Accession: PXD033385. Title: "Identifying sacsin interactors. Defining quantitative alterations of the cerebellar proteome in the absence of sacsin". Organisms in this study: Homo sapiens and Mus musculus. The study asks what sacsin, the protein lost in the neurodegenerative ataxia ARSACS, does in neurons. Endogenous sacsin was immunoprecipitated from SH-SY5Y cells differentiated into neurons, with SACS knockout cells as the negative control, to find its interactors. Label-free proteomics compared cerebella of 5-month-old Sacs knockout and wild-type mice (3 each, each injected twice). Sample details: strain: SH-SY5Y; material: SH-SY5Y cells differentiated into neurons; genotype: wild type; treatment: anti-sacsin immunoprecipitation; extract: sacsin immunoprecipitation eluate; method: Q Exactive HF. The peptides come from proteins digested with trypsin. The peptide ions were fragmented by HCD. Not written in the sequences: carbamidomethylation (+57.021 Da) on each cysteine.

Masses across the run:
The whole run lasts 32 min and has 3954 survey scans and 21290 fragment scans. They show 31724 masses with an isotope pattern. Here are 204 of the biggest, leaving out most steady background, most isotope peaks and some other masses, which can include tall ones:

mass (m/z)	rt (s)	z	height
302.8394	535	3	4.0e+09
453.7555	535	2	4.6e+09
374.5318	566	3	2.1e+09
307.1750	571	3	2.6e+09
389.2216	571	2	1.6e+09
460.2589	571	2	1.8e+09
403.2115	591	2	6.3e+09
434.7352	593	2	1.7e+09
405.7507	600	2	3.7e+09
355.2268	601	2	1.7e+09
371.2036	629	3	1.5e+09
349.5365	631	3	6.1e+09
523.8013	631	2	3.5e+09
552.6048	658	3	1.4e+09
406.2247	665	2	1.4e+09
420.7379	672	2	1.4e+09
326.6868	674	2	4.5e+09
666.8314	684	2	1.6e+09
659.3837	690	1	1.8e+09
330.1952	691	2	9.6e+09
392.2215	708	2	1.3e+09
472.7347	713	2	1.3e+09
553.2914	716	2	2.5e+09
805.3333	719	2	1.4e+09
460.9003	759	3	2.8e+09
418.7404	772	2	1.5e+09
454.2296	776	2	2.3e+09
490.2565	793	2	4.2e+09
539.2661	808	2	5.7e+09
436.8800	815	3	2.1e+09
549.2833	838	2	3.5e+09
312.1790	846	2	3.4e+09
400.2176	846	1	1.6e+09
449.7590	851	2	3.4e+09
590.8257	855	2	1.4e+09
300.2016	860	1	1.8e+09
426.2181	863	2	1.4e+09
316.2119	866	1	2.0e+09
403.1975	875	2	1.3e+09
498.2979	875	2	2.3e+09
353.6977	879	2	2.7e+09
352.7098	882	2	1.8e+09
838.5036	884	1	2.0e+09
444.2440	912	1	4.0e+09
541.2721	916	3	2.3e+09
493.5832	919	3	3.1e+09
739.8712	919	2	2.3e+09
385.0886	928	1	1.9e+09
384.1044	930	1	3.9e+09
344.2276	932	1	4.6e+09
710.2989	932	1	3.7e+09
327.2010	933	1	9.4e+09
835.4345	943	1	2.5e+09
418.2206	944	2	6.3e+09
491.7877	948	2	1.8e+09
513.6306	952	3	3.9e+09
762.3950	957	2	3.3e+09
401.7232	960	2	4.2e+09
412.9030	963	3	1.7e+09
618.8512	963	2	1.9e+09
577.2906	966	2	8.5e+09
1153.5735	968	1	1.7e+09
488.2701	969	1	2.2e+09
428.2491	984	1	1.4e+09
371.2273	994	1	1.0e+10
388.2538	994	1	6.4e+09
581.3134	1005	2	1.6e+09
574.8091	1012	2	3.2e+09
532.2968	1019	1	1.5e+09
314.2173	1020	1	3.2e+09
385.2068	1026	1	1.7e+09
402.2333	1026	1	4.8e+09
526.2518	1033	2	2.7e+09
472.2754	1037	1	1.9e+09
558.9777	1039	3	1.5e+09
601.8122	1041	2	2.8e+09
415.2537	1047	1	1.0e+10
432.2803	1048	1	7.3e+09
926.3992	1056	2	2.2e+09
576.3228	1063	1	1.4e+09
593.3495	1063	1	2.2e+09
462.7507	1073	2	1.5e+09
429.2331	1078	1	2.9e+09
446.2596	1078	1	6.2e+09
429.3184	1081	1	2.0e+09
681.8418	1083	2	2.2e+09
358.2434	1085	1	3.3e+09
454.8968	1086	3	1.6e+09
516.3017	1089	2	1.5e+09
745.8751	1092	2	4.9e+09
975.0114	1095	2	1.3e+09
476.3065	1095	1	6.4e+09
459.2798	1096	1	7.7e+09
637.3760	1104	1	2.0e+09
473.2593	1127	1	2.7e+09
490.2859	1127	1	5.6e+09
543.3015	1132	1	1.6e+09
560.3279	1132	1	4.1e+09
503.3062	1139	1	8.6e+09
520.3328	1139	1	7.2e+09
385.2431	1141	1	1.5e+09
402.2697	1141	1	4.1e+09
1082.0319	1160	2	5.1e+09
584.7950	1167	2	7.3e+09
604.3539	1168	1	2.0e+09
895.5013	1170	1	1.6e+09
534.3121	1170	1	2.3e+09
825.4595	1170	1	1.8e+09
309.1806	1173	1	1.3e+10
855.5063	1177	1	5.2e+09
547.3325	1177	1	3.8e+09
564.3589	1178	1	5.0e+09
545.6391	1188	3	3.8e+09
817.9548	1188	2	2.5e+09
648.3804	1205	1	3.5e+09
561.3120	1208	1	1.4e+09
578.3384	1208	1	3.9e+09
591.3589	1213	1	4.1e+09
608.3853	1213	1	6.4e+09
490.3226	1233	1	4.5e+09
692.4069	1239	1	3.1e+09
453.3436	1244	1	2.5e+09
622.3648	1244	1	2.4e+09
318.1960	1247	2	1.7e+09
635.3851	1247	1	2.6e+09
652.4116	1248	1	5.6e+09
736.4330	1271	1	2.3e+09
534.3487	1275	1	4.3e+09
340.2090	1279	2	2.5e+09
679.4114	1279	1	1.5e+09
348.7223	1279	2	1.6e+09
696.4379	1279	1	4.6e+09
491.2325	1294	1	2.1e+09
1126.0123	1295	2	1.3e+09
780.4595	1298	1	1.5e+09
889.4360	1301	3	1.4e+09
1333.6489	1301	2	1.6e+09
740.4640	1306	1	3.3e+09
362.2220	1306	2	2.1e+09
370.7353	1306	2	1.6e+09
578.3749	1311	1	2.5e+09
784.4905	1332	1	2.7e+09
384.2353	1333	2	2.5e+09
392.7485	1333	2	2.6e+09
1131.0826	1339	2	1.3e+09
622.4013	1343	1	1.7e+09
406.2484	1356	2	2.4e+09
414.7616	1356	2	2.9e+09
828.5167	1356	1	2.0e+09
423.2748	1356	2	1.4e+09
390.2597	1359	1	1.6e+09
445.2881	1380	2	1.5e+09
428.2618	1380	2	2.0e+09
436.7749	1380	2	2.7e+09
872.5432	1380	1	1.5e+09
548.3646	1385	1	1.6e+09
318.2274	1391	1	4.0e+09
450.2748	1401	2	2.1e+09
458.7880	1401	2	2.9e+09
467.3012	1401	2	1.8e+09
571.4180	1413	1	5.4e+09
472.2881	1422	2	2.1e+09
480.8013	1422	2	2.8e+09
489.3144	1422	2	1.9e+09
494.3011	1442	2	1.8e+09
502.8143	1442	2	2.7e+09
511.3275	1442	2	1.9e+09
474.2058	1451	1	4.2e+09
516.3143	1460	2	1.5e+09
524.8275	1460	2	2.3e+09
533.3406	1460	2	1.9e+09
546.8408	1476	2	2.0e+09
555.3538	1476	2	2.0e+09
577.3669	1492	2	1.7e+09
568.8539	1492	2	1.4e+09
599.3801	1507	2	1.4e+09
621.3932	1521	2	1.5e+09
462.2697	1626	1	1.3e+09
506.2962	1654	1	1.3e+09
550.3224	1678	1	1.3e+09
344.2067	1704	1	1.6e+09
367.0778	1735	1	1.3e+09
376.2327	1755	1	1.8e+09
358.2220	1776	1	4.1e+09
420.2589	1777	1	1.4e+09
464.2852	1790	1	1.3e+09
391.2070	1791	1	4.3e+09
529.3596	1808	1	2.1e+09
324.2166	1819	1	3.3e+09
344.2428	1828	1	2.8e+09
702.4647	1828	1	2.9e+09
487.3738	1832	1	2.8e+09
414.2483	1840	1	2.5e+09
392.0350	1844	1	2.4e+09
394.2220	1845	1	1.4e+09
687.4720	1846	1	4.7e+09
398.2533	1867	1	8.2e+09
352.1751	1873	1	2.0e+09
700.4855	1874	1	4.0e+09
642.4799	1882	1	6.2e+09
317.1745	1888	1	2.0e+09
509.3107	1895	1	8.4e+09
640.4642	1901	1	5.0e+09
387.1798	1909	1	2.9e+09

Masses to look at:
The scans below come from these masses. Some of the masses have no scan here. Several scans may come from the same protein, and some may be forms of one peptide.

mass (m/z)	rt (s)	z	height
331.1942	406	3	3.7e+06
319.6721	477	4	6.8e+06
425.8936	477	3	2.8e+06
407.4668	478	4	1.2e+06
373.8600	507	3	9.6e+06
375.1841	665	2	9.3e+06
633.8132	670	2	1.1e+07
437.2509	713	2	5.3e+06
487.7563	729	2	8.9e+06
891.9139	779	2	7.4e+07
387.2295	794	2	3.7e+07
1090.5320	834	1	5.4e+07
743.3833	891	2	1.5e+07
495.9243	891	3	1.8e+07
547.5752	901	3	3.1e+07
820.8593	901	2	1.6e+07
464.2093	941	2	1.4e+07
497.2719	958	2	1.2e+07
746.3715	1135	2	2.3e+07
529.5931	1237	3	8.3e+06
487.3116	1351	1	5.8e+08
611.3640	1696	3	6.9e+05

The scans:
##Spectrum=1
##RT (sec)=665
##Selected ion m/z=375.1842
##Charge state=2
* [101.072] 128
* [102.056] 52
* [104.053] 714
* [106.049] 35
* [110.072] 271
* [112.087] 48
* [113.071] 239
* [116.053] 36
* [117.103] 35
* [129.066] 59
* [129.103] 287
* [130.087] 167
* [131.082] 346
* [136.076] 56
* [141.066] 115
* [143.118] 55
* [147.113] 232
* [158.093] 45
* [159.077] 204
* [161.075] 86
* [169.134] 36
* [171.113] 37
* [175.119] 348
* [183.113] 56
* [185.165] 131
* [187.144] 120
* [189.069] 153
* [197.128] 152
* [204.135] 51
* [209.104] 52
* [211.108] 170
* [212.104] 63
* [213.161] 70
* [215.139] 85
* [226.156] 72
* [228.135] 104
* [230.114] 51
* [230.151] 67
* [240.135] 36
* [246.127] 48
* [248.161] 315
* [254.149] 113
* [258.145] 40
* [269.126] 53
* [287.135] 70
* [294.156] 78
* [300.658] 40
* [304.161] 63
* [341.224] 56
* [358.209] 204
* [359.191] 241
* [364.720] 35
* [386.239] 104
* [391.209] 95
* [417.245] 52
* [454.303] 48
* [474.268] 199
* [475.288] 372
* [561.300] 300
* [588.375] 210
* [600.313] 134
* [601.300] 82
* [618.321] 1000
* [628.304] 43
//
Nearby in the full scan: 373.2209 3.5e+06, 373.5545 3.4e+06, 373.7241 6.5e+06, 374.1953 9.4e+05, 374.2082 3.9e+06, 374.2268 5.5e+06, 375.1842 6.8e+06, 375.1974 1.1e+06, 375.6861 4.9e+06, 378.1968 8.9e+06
What it could be:
  MGSGIER - almost certain
From: Heterogeneous nuclear ribonucleoprotein M (HNRNPM, P52272)
Explained peaks: y6 (618.321), imm M (104.053), y1 (175.119), y5 (561.300), y4 (474.268), b2 (189.069), y6-H2O (600.313), a2 (161.075), y6-NH3 (601.300), y2-NH3 (287.135), y2 (304.161), imm E (102.056), y3 (417.245), imm R-NH3 (112.087), y1-NH3 (158.093), internal SGI (258.145), y6-H2O^2 (300.658), internal SGI-H2O (240.135)

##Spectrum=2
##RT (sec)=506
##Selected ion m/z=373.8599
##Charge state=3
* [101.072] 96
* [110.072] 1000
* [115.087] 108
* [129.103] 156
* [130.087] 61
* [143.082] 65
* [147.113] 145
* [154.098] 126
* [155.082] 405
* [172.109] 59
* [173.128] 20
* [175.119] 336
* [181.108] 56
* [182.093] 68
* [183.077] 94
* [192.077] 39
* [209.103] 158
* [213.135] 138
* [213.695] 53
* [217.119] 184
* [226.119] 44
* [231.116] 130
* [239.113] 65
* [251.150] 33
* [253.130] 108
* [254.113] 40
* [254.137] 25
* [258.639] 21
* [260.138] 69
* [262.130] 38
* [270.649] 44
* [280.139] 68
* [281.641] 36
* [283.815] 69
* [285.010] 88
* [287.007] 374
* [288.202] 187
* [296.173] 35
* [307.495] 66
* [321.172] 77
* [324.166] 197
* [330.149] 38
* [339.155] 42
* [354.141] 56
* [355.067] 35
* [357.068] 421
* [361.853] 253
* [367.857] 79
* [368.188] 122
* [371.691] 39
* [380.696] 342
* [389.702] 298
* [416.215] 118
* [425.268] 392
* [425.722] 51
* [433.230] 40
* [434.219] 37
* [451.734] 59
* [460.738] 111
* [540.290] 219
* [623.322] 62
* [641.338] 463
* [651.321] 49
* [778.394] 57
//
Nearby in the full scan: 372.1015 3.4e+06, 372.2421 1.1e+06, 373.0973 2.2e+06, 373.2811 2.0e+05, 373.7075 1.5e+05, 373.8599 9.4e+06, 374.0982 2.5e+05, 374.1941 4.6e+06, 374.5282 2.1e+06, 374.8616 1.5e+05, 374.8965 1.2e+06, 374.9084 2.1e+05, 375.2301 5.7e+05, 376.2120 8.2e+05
What it could be:
  QAAAHTDHLR - almost certain
From: MICOS complex subunit MIC60 (IMMT, Q16891)
Explained peaks: imm H (110.072), y5 (641.338), y6-H2O^2 (380.696), y1 (175.119), y6^2 (389.702), y4 (540.290), b4-H2O (324.166), y2 (288.202), internal AH (209.103), y3^2 (213.135), b5-H2O^2 (231.116), parent-NH3^3 (368.188), y7-H2O^2 (416.215), y8^2 (460.738), internal AA-CO (115.087), b3-H2O (253.130), a1 (101.072), b2-NH3 (183.077), parent-H2O^3 (367.857), y5^2 (321.172), y7^3 (283.815), b2-H2O (182.093), internal AAH (280.139), y8^3 (307.495), internal AA (143.082), internal HT (239.113), y5-H2O (623.322), a2 (172.109), y8-H2O^2 (451.734), y6 (778.394), internal AH-CO (181.108), internal HTD (354.141), y4^2 (270.649), b7-H2O^2 (339.155), b3-NH3 (254.113), b6-H2O^2 (281.641), internal HL (251.150)

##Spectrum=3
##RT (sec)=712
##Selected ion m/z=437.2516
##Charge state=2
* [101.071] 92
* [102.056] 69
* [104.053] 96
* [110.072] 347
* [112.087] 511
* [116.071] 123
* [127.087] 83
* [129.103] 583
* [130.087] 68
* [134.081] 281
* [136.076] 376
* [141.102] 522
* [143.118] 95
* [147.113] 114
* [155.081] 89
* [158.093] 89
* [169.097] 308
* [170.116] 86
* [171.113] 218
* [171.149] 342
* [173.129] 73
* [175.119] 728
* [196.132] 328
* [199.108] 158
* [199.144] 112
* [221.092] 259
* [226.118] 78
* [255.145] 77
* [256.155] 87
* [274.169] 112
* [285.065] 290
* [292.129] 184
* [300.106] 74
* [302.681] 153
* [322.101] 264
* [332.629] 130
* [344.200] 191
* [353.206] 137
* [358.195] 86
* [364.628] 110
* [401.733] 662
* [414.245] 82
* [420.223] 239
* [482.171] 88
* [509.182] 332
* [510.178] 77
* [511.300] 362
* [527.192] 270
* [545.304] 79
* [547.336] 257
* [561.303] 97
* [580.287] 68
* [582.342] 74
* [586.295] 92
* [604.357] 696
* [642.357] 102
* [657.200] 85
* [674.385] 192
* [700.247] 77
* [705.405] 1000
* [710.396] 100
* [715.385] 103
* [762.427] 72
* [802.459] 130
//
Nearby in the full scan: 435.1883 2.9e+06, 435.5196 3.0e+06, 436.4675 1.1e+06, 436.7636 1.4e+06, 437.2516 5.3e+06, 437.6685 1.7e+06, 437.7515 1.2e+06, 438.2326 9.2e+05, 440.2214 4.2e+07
What it could be:
  APTGPFKR - more likely than not
From: Tropomodulin-1 (TMOD1, P28289), if the peptide is right
Explained peaks: y6 (705.405), y1 (175.119), y5 (604.357), y7^2 (401.733), a2 (141.102), imm R-NH3 (112.087), b2 (169.097), y4 (547.336), y6-H2O^2 (344.200), y5^2 (302.681), y6^2 (353.206), y7 (802.459), y4^2 (274.169), y1-NH3 (158.093)

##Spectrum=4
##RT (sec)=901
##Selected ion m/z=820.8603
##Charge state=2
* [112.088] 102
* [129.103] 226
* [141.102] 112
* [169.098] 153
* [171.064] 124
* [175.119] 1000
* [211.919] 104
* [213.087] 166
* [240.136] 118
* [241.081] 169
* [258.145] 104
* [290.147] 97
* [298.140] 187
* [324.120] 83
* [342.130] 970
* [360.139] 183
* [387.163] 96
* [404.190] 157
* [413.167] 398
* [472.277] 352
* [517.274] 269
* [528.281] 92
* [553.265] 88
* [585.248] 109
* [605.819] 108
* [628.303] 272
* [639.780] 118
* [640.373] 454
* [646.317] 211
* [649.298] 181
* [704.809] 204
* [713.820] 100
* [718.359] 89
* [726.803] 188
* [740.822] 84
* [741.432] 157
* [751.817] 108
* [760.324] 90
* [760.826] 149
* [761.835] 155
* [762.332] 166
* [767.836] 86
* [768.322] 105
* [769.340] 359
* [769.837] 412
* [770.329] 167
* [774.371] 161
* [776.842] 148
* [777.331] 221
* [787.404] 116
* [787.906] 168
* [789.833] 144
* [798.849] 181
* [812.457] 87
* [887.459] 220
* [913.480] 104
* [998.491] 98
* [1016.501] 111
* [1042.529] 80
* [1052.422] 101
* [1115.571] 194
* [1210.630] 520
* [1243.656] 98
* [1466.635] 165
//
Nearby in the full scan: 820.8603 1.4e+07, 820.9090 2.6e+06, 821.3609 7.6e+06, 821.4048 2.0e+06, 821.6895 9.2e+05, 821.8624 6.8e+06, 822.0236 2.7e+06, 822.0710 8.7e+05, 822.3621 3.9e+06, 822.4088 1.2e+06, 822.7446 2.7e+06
What it could be:
  TNEKVELQELNDR + an iron(III) ion in place of three protons (+52.911 Da) (site open) - highly likely
From: Vimentin (VIM, P08670) (or a close relative)
Explained peaks: y1 (175.119), y5-H2O (628.303), y4 (517.274), y7 (887.459), y5 (646.317), y9 (1115.571), y12^2 (770.329), y6 (774.371), y3 (404.190), y8 (1016.501), imm R-NH3 (112.088), y10 (1243.656), y8-H2O (998.491), y2 (290.147), y3-NH3 (387.163)

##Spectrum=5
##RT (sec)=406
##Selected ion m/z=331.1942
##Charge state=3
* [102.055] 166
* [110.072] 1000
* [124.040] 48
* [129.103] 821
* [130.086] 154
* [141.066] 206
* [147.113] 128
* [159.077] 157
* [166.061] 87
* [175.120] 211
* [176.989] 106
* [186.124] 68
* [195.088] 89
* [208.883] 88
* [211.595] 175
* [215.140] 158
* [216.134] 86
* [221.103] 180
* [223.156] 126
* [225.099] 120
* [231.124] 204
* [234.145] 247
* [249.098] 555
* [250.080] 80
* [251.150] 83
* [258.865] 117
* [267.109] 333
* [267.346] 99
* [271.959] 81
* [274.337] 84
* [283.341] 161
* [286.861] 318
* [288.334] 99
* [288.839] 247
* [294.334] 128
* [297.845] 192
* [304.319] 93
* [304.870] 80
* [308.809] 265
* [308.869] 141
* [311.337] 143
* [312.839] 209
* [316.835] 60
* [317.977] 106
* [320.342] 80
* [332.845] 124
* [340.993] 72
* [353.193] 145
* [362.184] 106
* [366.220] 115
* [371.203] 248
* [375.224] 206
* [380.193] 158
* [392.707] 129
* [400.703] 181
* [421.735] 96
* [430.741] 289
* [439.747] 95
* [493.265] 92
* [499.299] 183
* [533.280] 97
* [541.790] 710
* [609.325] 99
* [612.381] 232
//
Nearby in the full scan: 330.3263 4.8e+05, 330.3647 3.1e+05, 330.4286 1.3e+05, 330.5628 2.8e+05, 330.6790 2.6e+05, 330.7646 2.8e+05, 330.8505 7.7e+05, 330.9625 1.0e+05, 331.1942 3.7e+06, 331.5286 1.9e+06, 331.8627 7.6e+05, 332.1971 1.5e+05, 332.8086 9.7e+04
What it could be:
  IEHIKHSK - almost certain
From: Large ribosomal subunit protein eL21 (RPL21, P46778)
Explained peaks: imm H (110.072), y1-H2O (129.103), y7-H2O^2 (430.741), y3 (371.203), y2 (234.145), y5 (612.381), y6^2 (375.224), y4 (499.299), imm E (102.055), b3 (380.193), a2 (215.140), y1-NH3 (130.086), y3-H2O (353.193), y1 (147.113), y6-H2O^2 (366.220), b3-H2O (362.184), y7^2 (439.747), y2-H2O (216.134)

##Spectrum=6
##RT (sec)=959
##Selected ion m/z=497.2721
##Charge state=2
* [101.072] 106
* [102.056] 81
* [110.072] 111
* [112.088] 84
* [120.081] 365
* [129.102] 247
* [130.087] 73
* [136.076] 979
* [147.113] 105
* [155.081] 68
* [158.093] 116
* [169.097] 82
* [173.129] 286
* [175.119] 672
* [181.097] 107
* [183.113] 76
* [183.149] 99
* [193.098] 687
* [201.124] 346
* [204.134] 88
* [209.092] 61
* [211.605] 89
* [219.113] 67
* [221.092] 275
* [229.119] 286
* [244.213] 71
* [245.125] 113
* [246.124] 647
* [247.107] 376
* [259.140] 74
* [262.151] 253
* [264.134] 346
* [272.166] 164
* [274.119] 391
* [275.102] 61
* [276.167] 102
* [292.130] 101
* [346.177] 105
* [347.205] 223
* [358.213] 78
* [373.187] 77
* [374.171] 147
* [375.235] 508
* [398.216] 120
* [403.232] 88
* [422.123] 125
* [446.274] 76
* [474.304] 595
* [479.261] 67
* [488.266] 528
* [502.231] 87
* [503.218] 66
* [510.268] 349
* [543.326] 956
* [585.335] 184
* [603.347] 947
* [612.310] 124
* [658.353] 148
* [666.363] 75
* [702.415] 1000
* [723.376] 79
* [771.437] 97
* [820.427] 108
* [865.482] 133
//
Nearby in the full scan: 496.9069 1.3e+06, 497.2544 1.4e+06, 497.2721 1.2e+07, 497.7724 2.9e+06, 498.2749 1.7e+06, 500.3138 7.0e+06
What it could be:
  QYVEVLSR - almost certain
From: Sacsin (SACS, Q9NZJ4)
Explained peaks: y6 (702.415), imm Y (136.076), y5 (603.347), y1 (175.119), y4 (474.304), parent-H2O^2 (488.266), y3 (375.235), b2-H2O (274.119), internal LS (201.124), a2 (264.134), internal VE (229.119), internal LS-CO (173.129), y2 (262.151), y5-H2O (585.335), b3-NH3 (374.171), y7 (865.482), y1-NH3 (158.093), y2-NH3 (245.125), a1 (101.072), b2 (292.130), b4-H2O (502.231), imm R-NH3 (112.088), imm E (102.056), y3-NH3 (358.213), b3-H2O (373.187), internal LS-H2O (183.113), b4-NH3 (503.218), b2-NH3 (275.102)

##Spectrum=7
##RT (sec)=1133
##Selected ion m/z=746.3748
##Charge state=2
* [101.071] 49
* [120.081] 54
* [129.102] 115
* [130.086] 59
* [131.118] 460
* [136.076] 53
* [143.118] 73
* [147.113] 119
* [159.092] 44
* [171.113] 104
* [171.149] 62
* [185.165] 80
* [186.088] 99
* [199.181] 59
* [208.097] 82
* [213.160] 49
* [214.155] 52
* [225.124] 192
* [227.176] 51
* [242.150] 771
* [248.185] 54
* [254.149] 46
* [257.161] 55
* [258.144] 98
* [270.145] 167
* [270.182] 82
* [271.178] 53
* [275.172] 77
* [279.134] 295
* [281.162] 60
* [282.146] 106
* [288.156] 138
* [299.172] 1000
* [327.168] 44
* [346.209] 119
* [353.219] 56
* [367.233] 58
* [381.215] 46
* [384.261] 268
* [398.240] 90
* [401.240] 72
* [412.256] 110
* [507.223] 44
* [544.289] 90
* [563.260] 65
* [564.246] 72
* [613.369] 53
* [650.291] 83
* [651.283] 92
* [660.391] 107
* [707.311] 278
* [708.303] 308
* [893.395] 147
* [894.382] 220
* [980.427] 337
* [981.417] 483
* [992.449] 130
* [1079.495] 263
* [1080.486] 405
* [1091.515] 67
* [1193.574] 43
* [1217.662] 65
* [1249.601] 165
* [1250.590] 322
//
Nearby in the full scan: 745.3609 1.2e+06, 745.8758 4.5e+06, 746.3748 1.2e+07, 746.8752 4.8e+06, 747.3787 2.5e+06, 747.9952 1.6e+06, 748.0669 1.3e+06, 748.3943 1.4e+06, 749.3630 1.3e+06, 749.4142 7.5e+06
What it could be:
  LQGIVSWGSGCAQK via the M+1 peak - highly likely
From: Serine protease 1 (PRSS1, P00760, Bos taurus), a common contaminant
Explained peaks: b3 (299.172), b2 (242.150), y9 (980.427), y7 (707.311), a4 (384.261), y10 (1079.495), b2-NH3 (225.124), y12 (1249.601), y8 (893.395), y1 (147.113), y3 (346.209), y1-H2O (129.102), b4 (412.256), b3-NH3 (282.146), internal GI (171.113), internal QG (186.088), y2-NH3 (258.144), internal QGIV (398.240), y6 (650.291), internal GIV (270.182), internal IV-CO (185.165), y2 (275.172), internal GI-CO (143.118), y5 (563.260), b3-H2O (281.162), y1-NH3 (130.086), y2-H2O (257.161), a3 (271.178), a2 (214.155), imm Q (101.071), internal IV (213.160), imm W (159.092)

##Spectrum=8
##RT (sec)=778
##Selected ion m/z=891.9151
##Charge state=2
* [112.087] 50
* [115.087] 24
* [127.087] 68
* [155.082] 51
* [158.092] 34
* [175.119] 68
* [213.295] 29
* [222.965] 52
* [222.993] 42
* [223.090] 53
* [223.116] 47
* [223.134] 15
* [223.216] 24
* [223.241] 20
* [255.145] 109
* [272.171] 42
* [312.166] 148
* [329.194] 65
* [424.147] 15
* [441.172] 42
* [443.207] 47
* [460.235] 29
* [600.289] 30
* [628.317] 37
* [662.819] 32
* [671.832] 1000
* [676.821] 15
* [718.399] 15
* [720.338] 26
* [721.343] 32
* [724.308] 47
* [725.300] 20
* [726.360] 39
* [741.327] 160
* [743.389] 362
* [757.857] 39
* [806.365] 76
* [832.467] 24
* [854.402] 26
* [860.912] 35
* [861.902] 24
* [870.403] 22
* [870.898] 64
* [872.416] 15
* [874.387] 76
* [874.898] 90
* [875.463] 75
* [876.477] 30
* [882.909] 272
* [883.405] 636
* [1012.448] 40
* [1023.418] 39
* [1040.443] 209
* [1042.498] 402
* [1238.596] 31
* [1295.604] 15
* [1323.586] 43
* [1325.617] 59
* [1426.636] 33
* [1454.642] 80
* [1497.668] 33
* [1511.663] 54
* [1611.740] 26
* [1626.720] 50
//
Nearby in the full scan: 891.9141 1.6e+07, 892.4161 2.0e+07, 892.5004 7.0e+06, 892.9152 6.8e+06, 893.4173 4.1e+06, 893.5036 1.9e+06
What it could be: unidentified

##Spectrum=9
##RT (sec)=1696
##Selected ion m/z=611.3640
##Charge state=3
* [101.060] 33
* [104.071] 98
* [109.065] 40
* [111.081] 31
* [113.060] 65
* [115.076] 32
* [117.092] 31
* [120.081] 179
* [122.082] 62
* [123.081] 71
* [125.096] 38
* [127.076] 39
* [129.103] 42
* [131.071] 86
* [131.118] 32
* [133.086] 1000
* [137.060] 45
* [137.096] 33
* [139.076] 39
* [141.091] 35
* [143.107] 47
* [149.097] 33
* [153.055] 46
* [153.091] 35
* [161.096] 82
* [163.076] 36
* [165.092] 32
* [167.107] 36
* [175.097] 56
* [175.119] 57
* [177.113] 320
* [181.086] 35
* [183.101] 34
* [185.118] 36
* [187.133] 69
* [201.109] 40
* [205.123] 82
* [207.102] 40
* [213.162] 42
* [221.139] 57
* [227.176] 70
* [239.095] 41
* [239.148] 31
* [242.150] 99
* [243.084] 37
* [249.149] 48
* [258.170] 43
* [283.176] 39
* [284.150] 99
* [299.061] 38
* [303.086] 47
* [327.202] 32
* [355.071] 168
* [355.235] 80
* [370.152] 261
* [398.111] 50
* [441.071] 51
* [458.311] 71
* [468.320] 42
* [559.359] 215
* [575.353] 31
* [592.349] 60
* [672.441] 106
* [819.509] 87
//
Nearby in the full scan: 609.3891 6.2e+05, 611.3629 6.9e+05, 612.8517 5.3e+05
What it could be:
  LQLLLSSEQFITGLIR via the M+1 peak - almost certain
From: Sacsin (SACS, Q9NZJ4)
Explained peaks: y5 (559.359), imm F (120.081), y6 (672.441), b2 (242.150), y7 (819.509), b3 (355.235), y4 (458.311), y1 (175.119), b4 (468.320)

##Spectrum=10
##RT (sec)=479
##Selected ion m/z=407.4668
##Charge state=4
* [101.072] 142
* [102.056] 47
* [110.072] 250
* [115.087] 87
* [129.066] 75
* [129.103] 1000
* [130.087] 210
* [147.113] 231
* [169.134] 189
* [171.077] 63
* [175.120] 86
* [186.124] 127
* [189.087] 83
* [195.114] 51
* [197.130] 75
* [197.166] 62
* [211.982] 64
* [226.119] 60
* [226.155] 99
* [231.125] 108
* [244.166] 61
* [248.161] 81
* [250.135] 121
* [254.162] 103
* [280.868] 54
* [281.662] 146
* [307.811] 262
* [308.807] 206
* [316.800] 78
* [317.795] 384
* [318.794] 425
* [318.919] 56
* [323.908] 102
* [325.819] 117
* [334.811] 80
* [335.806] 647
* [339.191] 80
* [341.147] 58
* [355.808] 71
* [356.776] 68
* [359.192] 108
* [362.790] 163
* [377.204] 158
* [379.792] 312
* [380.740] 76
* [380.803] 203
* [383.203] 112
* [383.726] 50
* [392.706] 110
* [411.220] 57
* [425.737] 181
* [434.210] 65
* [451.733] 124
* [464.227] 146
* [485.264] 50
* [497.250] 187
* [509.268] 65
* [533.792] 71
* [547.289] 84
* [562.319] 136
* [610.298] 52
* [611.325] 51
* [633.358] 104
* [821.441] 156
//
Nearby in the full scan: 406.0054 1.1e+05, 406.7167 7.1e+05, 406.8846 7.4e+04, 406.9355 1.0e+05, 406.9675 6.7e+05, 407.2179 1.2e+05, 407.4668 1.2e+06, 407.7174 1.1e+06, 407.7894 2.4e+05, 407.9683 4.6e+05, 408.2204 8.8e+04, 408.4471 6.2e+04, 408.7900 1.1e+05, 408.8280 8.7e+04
What it could be:
  TDKHQPVSTAGKTEK - almost certain
From: Ankyrin-2 (ANK2, Q01484)
Explained peaks: y1-H2O (129.103), imm H (110.072), y1 (147.113), y1-NH3 (130.087), y3 (377.204), y8 (821.441), y5^2 (281.662), b4-H2O (464.227), imm Q (101.072), y5 (562.319), y3-H2O (359.192), y6 (633.358), a2 (189.087), y14^3 (509.268), y8^2 (411.220), b5 (610.298), imm E (102.056)

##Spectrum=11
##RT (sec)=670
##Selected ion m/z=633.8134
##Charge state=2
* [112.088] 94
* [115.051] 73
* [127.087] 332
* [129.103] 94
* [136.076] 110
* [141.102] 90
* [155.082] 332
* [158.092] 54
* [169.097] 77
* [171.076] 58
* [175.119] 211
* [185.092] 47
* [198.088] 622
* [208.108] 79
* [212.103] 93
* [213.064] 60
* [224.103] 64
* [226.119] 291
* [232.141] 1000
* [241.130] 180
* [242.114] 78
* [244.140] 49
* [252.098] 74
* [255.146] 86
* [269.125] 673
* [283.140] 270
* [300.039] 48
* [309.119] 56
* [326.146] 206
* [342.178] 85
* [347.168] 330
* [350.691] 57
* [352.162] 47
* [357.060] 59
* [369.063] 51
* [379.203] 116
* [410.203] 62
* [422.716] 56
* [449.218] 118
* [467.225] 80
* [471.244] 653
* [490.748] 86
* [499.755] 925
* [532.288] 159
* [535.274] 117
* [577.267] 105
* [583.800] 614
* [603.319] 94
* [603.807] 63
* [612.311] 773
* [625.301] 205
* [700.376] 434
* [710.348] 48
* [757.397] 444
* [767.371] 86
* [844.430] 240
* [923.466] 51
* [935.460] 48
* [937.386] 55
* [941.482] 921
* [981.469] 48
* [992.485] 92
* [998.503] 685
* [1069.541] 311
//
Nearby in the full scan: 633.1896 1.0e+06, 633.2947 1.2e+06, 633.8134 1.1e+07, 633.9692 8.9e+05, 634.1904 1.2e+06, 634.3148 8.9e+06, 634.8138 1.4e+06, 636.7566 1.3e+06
What it could be:
  (carb)-GPAGPSGPAGKDGR - highly likely
From: Collagen alpha-2(I) chain (COL1A2, P08123)
Explained peaks: y2 (232.141), y11^2 (499.755), y10 (941.482), y11 (998.503), b3 (269.125), y10^2 (471.244), b2 (198.088), y13^2 (583.800), y8 (757.397), y7 (700.376), internal GP (155.082), internal GP-CO (127.087), y3 (347.168), y12 (1069.541), internal PAG (226.119), internal GPAG (283.140), y9 (844.430), y1 (175.119), b4 (326.146), parent-NH3^2 (625.301), a3 (241.130), y5 (532.288), y12^2 (535.274), y8^2 (379.203), imm R-NH3 (112.088), y6 (603.319), internal PA-CO (141.102), y11-H2O^2 (490.748), y7-NH3^2 (342.178), internal PAGPSG (467.225), internal GPS (242.114), internal PA (169.097), internal GPS-H2O (224.103), internal PAGPS (410.203), y7^2 (350.691), y9^2 (422.716), y1-NH3 (158.092), y10-H2O (923.466), y11-NH3 (981.469), internal PS (185.092)

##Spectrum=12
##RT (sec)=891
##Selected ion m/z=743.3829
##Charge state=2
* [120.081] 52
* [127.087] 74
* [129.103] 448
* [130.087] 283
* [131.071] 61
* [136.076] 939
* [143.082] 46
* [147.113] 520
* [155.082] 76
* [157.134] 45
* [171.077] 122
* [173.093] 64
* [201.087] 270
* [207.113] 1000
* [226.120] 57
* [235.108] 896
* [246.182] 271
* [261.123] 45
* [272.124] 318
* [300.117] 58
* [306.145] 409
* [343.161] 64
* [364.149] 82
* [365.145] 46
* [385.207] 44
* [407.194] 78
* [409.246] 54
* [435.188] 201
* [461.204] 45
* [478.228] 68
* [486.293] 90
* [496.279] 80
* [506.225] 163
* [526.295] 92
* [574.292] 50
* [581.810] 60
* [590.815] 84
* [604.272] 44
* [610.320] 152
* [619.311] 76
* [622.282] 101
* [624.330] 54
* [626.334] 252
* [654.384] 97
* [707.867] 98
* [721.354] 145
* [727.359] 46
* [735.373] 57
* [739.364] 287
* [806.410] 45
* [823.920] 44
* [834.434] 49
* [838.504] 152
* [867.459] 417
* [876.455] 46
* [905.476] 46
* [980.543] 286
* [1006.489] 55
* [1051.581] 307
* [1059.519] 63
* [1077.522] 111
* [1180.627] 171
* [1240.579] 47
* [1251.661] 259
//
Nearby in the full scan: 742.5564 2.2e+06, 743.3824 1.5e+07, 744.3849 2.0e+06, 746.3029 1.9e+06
What it could be:
  AYAEALKENSYVK - almost certain
From: Tropomodulin-1 (TMOD1, P28289)
Explained peaks: a2 (207.113), imm Y (136.076), b2 (235.108), y1 (147.113), y1-H2O (129.103), y7 (867.459), b3 (306.145), internal AEA (272.124), y9 (1051.581), y6 (739.364), y8 (980.543), y1-NH3 (130.087), y2 (246.182), internal AE (201.087), y11 (1251.661), y11^2 (626.334), b4 (435.188), y10 (1180.627), b5 (506.225), y5 (610.320), y6-H2O (721.354), b10 (1077.522), y12^2 (707.867), y9^2 (526.295), y10^2 (590.815), internal YAE (364.149), y4 (496.279), a4 (407.194), b6 (619.311), a5 (478.228), internal AE-CO (173.093), b10-H2O (1059.519), y10-H2O^2 (581.810), y3 (409.246), b11 (1240.579), internal NSY (365.145), b8 (876.455), internal AEAL (385.207)

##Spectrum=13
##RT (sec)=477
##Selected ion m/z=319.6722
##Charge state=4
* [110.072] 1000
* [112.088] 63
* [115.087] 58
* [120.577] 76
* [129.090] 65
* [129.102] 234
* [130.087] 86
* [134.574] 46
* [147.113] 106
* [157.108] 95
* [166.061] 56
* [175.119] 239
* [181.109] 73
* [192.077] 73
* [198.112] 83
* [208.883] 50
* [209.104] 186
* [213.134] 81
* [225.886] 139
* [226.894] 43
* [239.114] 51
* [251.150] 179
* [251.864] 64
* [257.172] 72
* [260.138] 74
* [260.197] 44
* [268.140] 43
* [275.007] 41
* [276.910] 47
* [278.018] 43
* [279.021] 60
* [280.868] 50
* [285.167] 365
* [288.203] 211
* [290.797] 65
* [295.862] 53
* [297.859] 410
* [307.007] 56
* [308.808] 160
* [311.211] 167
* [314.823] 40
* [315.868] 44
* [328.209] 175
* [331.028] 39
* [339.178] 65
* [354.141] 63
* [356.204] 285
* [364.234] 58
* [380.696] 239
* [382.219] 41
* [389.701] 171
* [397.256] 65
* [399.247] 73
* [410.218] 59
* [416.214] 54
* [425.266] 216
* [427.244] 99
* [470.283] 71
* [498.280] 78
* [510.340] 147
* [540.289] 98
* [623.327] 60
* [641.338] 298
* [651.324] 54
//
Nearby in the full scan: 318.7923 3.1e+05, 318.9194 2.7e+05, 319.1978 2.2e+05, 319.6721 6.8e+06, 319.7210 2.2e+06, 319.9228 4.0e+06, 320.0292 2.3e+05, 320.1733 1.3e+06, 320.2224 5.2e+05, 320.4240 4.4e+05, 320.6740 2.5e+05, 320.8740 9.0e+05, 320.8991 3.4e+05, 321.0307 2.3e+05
Relative to scan 2, this peptide measures about 156.10 Da heavier. The peaks in common include scan 2's y1, y2, y3^2, y4, y5 and y6^2.
What it could be:
  RQAAAHTDHLR - almost certain
From: MICOS complex subunit MIC60 (IMMT, Q16891)
Explained peaks: imm H (110.072), b2 (285.167), y5 (641.338), b3 (356.204), y6-H2O^2 (380.696), y1 (175.119), y3 (425.266), y2 (288.203), internal AH (209.104), internal HL (251.150), a3 (328.209), y6^2 (389.701), b4 (427.244), y4 (540.289), y1-H2O (157.108), y3^2 (213.134), b5 (498.280), y6^3 (260.138), a4 (399.247), internal AH-CO (181.109), a2 (257.172), a5 (470.283), b3-NH3 (339.178), imm R-NH3 (112.088), internal HTD (354.141), y5-H2O (623.327), b4-NH3 (410.218), y7-H2O^2 (416.214), internal HT (239.114), b2-NH3^2 (134.574), b2-NH3 (268.140)

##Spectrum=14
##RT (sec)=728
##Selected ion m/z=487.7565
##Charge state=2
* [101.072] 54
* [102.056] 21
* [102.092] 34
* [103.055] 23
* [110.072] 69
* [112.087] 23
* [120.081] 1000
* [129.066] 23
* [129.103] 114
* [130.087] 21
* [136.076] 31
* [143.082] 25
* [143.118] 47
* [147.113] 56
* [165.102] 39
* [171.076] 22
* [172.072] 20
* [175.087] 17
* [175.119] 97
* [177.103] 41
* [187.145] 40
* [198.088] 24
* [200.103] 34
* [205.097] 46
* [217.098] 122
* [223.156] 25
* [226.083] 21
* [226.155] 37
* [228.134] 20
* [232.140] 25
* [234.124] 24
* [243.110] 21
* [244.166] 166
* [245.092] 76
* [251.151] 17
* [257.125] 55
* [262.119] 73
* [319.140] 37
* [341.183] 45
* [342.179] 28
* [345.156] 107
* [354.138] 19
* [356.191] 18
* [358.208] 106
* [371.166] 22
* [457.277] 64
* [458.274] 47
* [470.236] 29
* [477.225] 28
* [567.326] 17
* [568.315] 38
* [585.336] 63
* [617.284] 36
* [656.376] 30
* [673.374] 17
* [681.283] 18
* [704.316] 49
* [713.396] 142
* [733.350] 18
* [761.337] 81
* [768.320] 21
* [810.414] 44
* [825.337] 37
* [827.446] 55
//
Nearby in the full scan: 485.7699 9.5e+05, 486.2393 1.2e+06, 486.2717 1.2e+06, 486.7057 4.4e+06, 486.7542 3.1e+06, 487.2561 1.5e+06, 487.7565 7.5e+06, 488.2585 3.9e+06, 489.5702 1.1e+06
What it could be:
  FNGAQVNPK - almost certain
From: Sacsin (SACS, Q9NZJ4)
Explained peaks: imm F (120.081), y2 (244.166), y7 (713.396), y1-H2O (129.103), y3 (358.208), b2-NH3 (245.092), b2 (262.119), y4 (457.277), y5 (585.336), y1 (147.113), internal GAQ (257.125), y8 (827.446), imm Q (101.072), y3-NH3 (341.183), y8-NH3 (810.414), y5-NH3 (568.315), b3 (319.140), y2-H2O (226.155), internal AQ (200.103), y6 (656.376), internal QVN (342.179), a2 (234.124), internal GA (129.066), internal NGAQ (371.166), internal NGA (243.110), y1-NH3 (130.087), internal NG (172.072), internal QV (228.134), internal GAQV (356.191)
Probable co-eluting peptide: FGSGM(ox)NMGR, charge 2, m/z 486.71; its peaks: y1 (175.119), b2 (205.097), y2 (232.140), y4 (477.225), y6 (681.283), y7 (768.320), y8 (825.337)

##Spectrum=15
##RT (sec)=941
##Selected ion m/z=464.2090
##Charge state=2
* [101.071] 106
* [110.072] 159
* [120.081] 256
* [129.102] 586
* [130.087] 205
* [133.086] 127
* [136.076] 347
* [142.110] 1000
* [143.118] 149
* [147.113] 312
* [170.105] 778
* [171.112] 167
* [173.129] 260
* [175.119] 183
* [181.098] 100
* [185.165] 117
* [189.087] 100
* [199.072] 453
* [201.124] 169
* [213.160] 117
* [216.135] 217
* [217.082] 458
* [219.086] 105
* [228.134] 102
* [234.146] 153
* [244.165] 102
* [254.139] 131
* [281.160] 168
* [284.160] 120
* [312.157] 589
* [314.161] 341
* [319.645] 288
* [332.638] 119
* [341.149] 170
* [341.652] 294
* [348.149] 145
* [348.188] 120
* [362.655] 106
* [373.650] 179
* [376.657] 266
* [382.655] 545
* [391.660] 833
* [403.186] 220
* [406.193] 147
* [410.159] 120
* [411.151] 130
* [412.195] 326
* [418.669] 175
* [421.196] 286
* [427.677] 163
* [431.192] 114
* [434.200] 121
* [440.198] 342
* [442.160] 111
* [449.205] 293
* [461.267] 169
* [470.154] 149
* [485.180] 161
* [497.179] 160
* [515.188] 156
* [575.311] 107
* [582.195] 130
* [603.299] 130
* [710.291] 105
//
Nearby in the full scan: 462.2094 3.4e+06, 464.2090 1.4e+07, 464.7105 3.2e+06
What it could be: unidentified

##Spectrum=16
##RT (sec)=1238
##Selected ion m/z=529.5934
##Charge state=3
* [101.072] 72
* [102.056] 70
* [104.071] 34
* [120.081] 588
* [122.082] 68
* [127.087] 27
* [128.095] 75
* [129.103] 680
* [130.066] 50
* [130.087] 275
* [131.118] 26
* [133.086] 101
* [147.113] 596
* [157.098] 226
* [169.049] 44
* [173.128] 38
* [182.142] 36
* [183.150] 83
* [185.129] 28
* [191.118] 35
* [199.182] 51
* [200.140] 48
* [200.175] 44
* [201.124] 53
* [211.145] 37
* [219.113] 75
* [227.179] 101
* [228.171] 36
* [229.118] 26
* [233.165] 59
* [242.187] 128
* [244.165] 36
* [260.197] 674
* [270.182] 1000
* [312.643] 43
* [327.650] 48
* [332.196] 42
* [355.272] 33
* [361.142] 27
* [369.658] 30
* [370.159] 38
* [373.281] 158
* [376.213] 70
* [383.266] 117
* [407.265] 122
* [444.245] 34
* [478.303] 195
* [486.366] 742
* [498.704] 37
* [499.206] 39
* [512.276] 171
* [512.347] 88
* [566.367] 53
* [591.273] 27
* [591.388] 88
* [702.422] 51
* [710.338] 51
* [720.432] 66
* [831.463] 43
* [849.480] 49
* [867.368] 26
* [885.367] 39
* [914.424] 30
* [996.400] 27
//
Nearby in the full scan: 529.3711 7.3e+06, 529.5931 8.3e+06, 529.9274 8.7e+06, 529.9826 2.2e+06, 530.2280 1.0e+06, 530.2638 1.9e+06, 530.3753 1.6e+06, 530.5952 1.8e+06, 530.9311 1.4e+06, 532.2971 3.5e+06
What it could be: no peptide assigned

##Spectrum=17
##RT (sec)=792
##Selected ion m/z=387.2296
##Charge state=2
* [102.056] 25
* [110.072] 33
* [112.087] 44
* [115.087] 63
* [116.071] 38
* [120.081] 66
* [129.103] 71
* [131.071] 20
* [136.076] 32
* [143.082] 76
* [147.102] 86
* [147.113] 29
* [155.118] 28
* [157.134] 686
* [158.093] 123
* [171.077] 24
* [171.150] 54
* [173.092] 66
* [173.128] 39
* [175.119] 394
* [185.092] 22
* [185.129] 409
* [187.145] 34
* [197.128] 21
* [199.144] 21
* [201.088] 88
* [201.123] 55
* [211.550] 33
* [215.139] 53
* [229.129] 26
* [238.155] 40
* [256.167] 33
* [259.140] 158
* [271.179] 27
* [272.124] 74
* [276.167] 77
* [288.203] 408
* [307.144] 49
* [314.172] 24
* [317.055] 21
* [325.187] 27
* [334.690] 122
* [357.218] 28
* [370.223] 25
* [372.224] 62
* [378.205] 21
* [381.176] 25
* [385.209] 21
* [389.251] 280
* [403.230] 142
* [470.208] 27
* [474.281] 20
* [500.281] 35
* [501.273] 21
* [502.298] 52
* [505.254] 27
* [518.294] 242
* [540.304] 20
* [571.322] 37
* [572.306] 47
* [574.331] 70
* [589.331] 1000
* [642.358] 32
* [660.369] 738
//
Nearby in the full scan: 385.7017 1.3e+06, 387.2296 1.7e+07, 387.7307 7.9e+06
What it could be:
  LAAEITR - almost certain
From: Myosin phosphatase Rho-interacting protein (MPRIP, Q6WCQ1)
Explained peaks: y5 (589.331), y6 (660.369), a2 (157.134), b2 (185.129), y1 (175.119), y3 (389.251), y4 (518.294), y2-NH3 (259.140), y1-NH3 (158.093), internal AE (201.088), y2 (276.167), internal AA (143.082), internal AAE (272.124), internal AE-CO (173.092), internal AA-CO (115.087), y3-NH3 (372.224), internal IT (215.139), y5-NH3 (572.306), imm R-NH3 (112.087), b3-H2O (238.155), y5-H2O (571.322), y4-H2O (500.281), internal IT-CO (187.145), b3 (256.167), y6-H2O (642.358), imm E (102.056), internal AEI (314.172), b4 (385.209), y4-NH3 (501.273), internal IT-H2O (197.128)

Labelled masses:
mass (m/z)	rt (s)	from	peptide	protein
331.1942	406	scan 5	IEHIKHSK	RPL21
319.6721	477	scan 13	RQAAAHTDHLR	IMMT
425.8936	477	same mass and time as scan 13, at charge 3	RQAAAHTDHLR	IMMT
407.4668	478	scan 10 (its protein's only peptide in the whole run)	TDKHQPVSTAGKTEK	ANK2 (rests on one peptide)
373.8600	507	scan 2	QAAAHTDHLR	IMMT
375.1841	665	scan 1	MGSGIER	HNRNPM
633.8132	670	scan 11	(carb)-GPAGPSGPAGKDGR	COL1A2
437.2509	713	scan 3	APTGPFKR (uncertain)	TMOD1, if the peptide is right
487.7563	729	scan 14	FNGAQVNPK	SACS
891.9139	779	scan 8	unknown	-
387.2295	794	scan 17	LAAEITR	MPRIP
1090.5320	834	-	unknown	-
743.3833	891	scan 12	AYAEALKENSYVK	TMOD1
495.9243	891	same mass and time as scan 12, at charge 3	AYAEALKENSYVK	TMOD1
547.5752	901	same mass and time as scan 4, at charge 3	TNEKVELQELNDR plus an iron(III) ion in place of three protons (+52.911 Da), site not determined	VIM (or a close relative)
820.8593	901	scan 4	TNEKVELQELNDR + an iron(III) ion in place of three protons (+52.911 Da) (site open)	VIM (or a close relative)
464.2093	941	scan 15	unknown	-
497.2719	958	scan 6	QYVEVLSR	SACS
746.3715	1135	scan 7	LQGIVSWGSGCAQK via the M+1 peak	PRSS1 of Bos taurus, a contaminant
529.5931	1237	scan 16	unknown	-
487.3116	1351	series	likely a PEG-type polymer or detergent, in a series with steps of C2H4O	-
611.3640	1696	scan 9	LQLLLSSEQFITGLIR via the M+1 peak	SACS

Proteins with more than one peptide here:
- Scans 2 and 13: 2 peptides of MICOS complex subunit MIC60 (IMMT, Q16891). These scans cover residues 485-495 of its 758 residues.
- Scans 6, 9 and 14: 3 peptides of Sacsin (SACS, Q9NZJ4). These scans cover residues 3682-3690, 3852-3859 and 4002-4017 of its 4579 residues.